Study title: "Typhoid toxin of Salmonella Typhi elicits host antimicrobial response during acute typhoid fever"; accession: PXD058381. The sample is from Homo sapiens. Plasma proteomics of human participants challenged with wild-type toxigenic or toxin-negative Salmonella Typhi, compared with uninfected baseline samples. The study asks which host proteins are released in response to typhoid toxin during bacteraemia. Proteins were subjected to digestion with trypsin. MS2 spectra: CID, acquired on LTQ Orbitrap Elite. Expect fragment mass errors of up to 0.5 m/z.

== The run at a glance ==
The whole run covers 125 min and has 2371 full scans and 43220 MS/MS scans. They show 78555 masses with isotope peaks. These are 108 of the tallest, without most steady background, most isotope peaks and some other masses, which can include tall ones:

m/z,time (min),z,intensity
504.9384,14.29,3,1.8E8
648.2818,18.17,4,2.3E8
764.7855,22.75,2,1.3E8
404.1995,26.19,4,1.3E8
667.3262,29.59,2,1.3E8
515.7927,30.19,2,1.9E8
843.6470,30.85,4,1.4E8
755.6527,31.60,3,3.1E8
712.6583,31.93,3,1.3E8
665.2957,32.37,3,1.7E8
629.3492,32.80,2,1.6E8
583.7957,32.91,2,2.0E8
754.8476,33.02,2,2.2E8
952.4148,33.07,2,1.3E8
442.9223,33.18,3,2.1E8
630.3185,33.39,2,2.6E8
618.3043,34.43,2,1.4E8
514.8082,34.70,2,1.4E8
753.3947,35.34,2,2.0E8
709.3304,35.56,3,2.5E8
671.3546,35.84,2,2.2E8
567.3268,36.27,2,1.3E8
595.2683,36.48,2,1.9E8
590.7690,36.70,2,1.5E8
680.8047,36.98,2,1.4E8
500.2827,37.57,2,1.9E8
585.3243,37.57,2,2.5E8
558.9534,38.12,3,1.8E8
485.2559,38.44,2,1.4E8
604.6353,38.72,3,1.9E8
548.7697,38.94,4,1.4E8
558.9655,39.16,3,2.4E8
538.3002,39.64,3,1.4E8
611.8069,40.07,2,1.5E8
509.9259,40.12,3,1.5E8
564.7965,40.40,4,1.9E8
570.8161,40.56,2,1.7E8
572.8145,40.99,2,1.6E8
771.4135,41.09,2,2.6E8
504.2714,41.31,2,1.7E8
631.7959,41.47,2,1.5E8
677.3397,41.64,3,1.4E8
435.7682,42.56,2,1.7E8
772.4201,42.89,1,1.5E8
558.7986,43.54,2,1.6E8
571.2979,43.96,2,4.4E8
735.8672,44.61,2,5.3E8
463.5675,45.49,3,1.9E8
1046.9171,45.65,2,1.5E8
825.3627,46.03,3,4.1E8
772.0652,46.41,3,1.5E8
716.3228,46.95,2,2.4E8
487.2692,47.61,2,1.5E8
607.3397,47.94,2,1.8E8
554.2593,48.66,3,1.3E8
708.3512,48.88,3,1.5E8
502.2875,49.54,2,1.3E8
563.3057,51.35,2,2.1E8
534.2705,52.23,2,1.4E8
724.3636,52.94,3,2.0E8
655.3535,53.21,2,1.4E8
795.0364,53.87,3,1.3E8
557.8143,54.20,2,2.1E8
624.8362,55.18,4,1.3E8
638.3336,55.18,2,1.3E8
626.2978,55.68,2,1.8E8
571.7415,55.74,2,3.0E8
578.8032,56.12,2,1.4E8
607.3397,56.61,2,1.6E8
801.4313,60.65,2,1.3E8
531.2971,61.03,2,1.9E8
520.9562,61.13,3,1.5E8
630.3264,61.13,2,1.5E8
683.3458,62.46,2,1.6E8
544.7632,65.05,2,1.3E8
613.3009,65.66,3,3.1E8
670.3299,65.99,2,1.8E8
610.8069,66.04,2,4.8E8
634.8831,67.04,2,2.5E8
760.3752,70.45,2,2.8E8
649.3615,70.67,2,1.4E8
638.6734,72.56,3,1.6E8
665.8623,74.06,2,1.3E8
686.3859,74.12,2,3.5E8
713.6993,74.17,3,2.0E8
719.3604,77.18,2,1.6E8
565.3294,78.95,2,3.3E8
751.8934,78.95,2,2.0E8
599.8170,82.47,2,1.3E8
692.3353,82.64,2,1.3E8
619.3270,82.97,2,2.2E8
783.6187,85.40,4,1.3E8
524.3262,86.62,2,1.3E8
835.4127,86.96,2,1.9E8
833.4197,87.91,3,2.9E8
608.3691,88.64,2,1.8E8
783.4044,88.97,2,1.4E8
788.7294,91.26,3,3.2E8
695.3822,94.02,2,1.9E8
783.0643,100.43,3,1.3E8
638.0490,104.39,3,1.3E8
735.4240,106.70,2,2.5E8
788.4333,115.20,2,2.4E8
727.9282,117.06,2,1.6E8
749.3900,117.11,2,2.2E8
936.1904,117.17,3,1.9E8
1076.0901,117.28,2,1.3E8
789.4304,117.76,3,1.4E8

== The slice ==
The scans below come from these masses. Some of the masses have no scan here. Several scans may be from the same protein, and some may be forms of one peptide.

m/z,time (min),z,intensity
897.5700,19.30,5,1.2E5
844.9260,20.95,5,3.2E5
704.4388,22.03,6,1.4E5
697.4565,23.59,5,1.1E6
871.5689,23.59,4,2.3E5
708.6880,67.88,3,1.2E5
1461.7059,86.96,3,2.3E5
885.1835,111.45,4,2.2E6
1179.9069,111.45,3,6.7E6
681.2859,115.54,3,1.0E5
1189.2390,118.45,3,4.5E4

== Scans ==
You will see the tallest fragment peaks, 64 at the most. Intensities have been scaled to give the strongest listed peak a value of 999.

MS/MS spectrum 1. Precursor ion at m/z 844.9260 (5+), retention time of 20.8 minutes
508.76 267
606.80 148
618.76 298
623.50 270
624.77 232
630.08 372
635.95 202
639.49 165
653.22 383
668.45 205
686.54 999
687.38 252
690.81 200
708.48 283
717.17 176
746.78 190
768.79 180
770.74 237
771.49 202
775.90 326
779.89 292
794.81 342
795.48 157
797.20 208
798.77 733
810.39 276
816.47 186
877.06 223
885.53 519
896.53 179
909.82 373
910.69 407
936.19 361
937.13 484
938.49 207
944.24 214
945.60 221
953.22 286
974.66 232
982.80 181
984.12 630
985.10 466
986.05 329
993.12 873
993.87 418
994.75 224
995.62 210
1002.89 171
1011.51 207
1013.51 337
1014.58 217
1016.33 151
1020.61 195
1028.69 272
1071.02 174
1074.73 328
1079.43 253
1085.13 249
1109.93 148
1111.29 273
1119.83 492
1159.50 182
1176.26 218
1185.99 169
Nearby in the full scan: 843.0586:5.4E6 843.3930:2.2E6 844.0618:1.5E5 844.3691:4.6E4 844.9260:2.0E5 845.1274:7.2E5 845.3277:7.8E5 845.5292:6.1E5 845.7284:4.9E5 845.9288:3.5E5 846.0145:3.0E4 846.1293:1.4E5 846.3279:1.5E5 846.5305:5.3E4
Peptide: TLDHDRC[Carbamidomethyl]DQHTDC[Carbamidomethyl]YSC[Carbamidomethyl]TANTNDC[Carbamidomethyl]HWC[Carbamidomethyl]NDHC[Carbamidomethyl]VPR 90%
From: Attractin (ATRN, O75882)
Assignments: 668.45 is y5 | 885.53 is y13^2 | 993.12 is y15^2 | 1028.69 is y16^2 | 1013.51 is b8 | 1176.26 is b19^2 | 909.82 is y21^3 or b14^2 | 1014.58 is b8 isotope

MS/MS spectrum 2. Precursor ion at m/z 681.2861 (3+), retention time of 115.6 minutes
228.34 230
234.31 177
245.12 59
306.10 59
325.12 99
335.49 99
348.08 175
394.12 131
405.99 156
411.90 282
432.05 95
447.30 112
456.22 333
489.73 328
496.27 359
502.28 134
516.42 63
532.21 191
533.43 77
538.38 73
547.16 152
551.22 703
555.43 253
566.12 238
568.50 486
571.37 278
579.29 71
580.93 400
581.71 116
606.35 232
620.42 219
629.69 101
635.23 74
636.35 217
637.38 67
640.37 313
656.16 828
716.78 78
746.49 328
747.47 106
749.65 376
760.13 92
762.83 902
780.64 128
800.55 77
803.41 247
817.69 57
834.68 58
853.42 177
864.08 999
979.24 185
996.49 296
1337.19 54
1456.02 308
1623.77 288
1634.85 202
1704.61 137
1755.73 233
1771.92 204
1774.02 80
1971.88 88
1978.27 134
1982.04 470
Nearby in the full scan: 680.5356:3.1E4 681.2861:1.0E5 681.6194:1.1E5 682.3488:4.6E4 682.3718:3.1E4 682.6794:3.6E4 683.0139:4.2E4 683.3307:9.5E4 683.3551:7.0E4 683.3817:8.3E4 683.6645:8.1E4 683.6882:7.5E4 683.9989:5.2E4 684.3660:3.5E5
Peptide: no reliable match

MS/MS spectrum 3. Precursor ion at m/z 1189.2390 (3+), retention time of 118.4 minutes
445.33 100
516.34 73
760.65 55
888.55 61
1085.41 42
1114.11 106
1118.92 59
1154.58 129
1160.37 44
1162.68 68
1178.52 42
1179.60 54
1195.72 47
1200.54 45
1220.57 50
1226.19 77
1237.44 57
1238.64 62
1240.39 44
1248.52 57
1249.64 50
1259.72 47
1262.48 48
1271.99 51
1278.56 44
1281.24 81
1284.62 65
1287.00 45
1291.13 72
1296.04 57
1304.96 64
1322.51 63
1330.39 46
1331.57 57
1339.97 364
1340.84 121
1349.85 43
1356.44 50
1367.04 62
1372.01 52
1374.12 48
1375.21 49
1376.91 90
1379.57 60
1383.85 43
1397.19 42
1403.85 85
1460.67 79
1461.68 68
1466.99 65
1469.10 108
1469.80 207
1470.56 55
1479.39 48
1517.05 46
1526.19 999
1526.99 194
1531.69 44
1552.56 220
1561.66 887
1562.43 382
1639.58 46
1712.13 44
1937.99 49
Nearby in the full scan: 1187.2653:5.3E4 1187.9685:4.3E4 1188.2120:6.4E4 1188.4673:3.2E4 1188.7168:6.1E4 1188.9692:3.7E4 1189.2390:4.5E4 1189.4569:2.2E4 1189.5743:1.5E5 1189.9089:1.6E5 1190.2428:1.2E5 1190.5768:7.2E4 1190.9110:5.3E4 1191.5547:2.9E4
Peptide: [Formyl]-TLSLPELEQQQEQQQEQQQEQVQMLAPLES 30%
From: Apolipoprotein A-IV (APOA4, P06727), if the peptide is right
Assignments: 445.33 is y4 | 516.34 is y5 | 888.55 is y8 | 1937.99 is b16 | 1226.19 is b20^2 | 1339.97 is b22^2 | 1403.85 is b23^2 | 1469.10 is b24^2 | 1526.19 is b25^2 | 1561.66 is b26^2 | 1281.24 is b21-18^2 | 1552.56 is b26-18^2 or b13

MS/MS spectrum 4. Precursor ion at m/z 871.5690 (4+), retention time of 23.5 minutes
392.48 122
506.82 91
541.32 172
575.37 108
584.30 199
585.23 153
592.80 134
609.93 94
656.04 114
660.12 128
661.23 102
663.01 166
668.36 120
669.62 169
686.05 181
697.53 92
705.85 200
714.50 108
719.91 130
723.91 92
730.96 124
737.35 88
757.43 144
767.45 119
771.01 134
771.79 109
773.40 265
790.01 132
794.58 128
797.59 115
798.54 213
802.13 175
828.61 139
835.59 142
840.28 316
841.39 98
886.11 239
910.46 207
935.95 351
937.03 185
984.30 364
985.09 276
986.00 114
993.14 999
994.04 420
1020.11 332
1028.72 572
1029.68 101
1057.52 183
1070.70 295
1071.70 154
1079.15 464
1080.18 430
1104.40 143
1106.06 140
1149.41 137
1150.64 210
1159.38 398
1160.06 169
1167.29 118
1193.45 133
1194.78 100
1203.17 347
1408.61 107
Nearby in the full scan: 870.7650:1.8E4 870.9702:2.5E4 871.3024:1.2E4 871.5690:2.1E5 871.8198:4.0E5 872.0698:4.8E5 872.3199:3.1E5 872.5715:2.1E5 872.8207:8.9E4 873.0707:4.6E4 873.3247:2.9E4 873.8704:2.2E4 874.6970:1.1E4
Compared with scan 1, this peptide measures about 737.35 Da lighter. The peaks in common include scan 1's y5, y15^2 and y16^2.
Peptide: C[Carbamidomethyl]DQHTDC[Carbamidomethyl]YSC[Carbamidomethyl]TANTNDC[Carbamidomethyl]HWC[Carbamidomethyl]NDHC[Carbamidomethyl]VPR 99%
From: Attractin (ATRN, O75882)
Assignments: 668.36 is y5 | 392.48 is y6^2 | 1057.52 is y8 | 771.01 is y11^2 | 828.61 is y12^2 | 935.95 is y14^2 | 993.14 is y15^2 | 1028.72 is y16^2 | 1079.15 is y17^2 | 719.91 is y17^3 | 1159.38 is y18^2 | 541.32 is b4 | 757.43 is b6 | 1167.29 is b9 | 584.30 is b9^2 | 1408.61 is b22^2 | 1149.41 is b9-18 | 798.54 is b13-18^2

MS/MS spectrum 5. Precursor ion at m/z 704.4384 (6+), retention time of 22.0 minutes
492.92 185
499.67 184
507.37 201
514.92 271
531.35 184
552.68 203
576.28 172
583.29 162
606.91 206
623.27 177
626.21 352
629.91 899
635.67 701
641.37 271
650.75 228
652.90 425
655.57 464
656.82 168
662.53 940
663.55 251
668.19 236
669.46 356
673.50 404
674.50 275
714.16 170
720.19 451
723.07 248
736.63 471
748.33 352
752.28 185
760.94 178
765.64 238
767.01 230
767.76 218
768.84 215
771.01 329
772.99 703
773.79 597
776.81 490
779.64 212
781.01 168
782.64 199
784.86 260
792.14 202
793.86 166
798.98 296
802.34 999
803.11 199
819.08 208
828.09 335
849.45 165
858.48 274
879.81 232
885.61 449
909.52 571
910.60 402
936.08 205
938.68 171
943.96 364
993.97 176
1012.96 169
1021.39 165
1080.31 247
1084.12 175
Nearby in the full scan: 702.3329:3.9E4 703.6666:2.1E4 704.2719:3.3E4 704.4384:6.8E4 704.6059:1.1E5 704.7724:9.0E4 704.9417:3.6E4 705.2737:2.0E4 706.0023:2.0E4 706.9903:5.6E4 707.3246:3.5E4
Peptide: TLDHDRC[Carbamidomethyl]DQ[Deamidated]HTDC[Carbamidomethyl]YSC[Carbamidomethyl]TANTNDC[Carbamidomethyl]HWC[Carbamidomethyl]NDHC[Carbamidomethyl]VPR 20%; or TLDHDRC[Carbamidomethyl]DQHTDC[Carbamidomethyl]YSC[Carbamidomethyl]TANTNDC[Carbamidomethyl]HWC[Carbamidomethyl]NDHC[Carbamidomethyl]VPR picked at isotope +1 20%; or TLDHDRC[Carbamidomethyl]DQHTDC[Carbamidomethyl]YSC[Carbamidomethyl]TANTN[Deamidated]DC[Carbamidomethyl]HWC[Carbamidomethyl]NDHC[Carbamidomethyl]VPR 10%; or TLDHDRC[Carbamidomethyl]DQHTDC[Carbamidomethyl]YSC[Carbamidomethyl]TAN[Deamidated]TNDC[Carbamidomethyl]HWC[Carbamidomethyl]NDHC[Carbamidomethyl]VPR 5%
From: Attractin (ATRN, O75882), if the peptide is right
Assignments (first sequence): 531.35 is y4 | 668.19 is y5 | 771.01 is y11^2 | 936.08 is y14^2 | 802.34 is y19^3 | 507.37 is b8^2 | 748.33 is b12^2 | 1084.12 is b17^2

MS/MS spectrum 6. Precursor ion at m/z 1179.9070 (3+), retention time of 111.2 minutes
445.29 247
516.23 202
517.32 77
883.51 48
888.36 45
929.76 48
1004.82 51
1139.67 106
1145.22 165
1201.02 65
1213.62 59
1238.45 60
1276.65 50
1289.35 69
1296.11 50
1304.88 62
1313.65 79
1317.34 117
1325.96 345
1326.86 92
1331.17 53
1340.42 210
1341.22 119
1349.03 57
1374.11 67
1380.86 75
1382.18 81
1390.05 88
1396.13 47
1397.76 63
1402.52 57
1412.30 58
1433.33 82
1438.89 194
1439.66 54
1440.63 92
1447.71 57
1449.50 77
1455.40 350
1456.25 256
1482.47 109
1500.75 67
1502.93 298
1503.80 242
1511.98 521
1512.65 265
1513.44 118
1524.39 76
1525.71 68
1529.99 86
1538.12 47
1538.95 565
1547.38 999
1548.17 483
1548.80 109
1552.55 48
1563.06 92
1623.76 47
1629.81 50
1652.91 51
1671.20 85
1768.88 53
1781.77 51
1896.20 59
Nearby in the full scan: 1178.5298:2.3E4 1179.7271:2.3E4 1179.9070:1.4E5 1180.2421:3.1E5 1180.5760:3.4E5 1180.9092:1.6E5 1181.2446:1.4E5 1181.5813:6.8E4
Peptide: TLSLPELEQQQEQQQEQQQEQVQMLAPLES 90%
From: Apolipoprotein A-IV (APOA4, P06727)
Assignments: 445.29 is y4 | 516.23 is y5 | 888.36 is y8 | 1500.75 is y13 | 883.51 is b8 | 1139.67 is b10 | 1652.91 is b14 | 1325.96 is b22^2 | 1390.05 is b23^2 | 1455.40 is b24^2 | 1511.98 is b25^2 | 1547.38 is b26^2 | 1380.86 is b23-18^2 | 1502.93 is b25-18^2 | 517.32 is y5 isotope

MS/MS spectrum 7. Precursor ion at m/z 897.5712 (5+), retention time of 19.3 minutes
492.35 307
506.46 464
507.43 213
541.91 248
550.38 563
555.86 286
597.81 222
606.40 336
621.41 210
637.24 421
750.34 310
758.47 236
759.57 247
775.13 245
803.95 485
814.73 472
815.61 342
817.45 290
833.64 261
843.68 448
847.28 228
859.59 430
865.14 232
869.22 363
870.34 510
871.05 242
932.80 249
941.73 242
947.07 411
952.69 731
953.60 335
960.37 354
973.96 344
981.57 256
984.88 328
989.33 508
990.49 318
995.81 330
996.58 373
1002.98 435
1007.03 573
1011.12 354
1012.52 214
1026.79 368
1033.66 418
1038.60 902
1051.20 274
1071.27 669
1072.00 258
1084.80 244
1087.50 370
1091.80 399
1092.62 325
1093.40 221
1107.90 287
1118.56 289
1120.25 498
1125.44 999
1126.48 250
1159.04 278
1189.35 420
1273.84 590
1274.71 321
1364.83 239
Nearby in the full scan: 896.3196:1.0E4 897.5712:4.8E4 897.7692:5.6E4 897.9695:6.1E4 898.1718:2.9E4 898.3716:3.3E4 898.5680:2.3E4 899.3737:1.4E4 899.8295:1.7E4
Peptide: RC[Carbamidomethyl]EC[Carbamidomethyl]GPGGHVTC[Carbamidomethyl]QEGAAC[Carbamidomethyl]GPHEEC[Carbamidomethyl]RLEDGVQAC[Carbamidomethyl]HATGC[Carbamidomethyl]GR picked at isotope +1 90%
From: IgGFc-binding protein (FCGBP, Q9Y6R7)
Assignments: 550.38 is y5 | 621.41 is y6 | 758.47 is y7 | 989.33 is y9 | 1273.84 is y12 | 759.57 is y14^2 | 952.69 is y26^3 | 995.81 is y27^3 | 1091.80 is y29^3 | 1125.44 is y30^3 | 817.45 is b7 | 506.46 is b9^2 | 555.86 is b10^2 | 843.68 is b15^2 | 606.40 is b4 or b11^2 | 1038.60 is y28^3 or y18^2 | 990.49 is y9 isotope | 1274.71 is y12 isotope

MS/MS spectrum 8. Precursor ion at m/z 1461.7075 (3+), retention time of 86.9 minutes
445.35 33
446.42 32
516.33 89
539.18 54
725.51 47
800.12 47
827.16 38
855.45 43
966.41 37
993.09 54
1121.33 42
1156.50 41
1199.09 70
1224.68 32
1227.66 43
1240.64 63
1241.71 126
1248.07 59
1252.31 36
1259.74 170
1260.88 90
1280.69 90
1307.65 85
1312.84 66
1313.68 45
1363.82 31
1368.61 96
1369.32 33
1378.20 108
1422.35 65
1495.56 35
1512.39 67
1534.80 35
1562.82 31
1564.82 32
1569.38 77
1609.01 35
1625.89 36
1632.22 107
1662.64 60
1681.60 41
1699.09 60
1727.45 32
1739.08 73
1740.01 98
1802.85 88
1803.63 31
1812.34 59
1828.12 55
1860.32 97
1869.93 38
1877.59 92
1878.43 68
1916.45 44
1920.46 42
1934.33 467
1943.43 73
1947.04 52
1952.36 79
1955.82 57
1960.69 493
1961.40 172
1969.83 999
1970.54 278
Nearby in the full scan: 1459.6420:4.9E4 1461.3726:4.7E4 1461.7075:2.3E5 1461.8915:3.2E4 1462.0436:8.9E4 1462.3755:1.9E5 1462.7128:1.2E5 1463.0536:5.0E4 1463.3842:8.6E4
Peptide: EKESQDKTLSLPELEQ[Deamidated]QQEQQQEQQQEQVQMLAPLES 25%; or EKESQDKTLSLPELEQQ[Deamidated]QEQQQEQQQEQVQMLAPLES 20%; or EKESQDKTLSLPELEQQQEQQQEQQQEQVQMLAPLES picked at isotope +1 10%; or EKESQDKTLSLPELEQQQ[Deamidated]EQQQEQQQEQVQMLAPLES 5%
From: Apolipoprotein A-IV (APOA4, P06727), if the peptide is right
Assignments (first sequence): 445.35 is y4 | 516.33 is y5 | 1259.74 is b11 | 800.12 is b14^2 | 993.09 is b17^2 | 1378.20 is b23^2 | 1699.09 is b28^2 | 1812.34 is b30^2 | 1877.59 is b31^2 | 1934.33 is b32^2 | 1969.83 is b33^2 | 1227.66 is y11-17 | 1241.71 is b11-18 | 1240.64 is b21-18^2 | 1369.32 is b23-18^2 | 1625.89 is b27-18^2 | 1960.69 is b33-18^2 | 1260.88 is b11 isotope

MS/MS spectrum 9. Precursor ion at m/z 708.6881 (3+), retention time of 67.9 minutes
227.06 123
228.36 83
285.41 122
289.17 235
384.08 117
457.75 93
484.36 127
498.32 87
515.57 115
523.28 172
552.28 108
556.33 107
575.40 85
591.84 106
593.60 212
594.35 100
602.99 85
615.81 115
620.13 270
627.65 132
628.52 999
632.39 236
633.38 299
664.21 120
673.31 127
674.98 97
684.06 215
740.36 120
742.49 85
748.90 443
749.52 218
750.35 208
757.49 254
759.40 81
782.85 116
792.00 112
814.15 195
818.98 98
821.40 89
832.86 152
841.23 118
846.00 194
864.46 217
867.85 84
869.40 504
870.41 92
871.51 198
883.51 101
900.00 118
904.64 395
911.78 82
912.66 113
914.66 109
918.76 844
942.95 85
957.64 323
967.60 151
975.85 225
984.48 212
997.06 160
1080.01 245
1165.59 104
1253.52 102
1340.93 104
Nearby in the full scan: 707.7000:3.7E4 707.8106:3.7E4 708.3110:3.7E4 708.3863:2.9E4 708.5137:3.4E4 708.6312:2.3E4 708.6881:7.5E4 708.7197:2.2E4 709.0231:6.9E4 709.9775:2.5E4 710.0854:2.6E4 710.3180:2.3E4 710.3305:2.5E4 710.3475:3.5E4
Peptide: [Gln->pyro-Glu]-QDRDLEEPINFRLPENR 99%
From: Interleukin-1 receptor accessory protein (IL1RAP, Q9NPH3)
Assignments: 289.17 is y2 | 523.28 is y8^2 | 757.49 is y12^2 | 814.15 is y13^2 | 871.51 is y14^2 | 227.06 is b2 | 498.32 is b4 | 740.36 is b6 | 869.40 is b7 | 748.90 is b12^2 | 918.76 is b15^2 | 975.85 is b16^2 | 628.52 is y5 or y10^2 | 870.41 is b7 isotope

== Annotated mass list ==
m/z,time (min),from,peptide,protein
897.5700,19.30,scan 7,RC[Carbamidomethyl]EC[Carbamidomethyl]GPGGHVTC[Carbamidomethyl]QEGAAC[Carbamidomethyl]GPHEEC[Carbamidomethyl]RLEDGVQAC[Carbamidomethyl]HATGC[Carbamidomethyl]GR picked at isotope +1,FCGBP
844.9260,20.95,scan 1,TLDHDRC[Carbamidomethyl]DQHTDC[Carbamidomethyl]YSC[Carbamidomethyl]TANTNDC[Carbamidomethyl]HWC[Carbamidomethyl]NDHC[Carbamidomethyl]VPR,ATRN
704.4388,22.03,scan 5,TLDHDRC[Carbamidomethyl]DQ[Deamidated]HTDC[Carbamidomethyl]YSC[Carbamidomethyl]TANTNDC[Carbamidomethyl]HWC[Carbamidomethyl]NDHC[Carbamidomethyl]VPR (only a guess),"ATRN, if the peptide is right"
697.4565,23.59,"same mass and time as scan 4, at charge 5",C[Carbamidomethyl]DQHTDC[Carbamidomethyl]YSC[Carbamidomethyl]TANTNDC[Carbamidomethyl]HWC[Carbamidomethyl]NDHC[Carbamidomethyl]VPR,ATRN
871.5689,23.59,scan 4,C[Carbamidomethyl]DQHTDC[Carbamidomethyl]YSC[Carbamidomethyl]TANTNDC[Carbamidomethyl]HWC[Carbamidomethyl]NDHC[Carbamidomethyl]VPR,ATRN
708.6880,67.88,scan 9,[Gln->pyro-Glu]-QDRDLEEPINFRLPENR,IL1RAP
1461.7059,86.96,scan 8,EKESQDKTLSLPELEQ[Deamidated]QQEQQQEQQQEQVQMLAPLES (only a guess),"APOA4, if the peptide is right"
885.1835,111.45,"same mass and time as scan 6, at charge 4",TLSLPELEQQQEQQQEQQQEQVQMLAPLES,APOA4
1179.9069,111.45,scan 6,TLSLPELEQQQEQQQEQQQEQVQMLAPLES,APOA4
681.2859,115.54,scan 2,unassigned,-
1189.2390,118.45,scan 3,[Formyl]-TLSLPELEQQQEQQQEQQQEQVQMLAPLES (only a guess),"APOA4, if the peptide is right"

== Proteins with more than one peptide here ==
- Scans 1 and 4: 2 peptides of Attractin (ATRN, O75882). These scans cover residues 698-730 of its 1429 residues. Scan 5 may belong here too.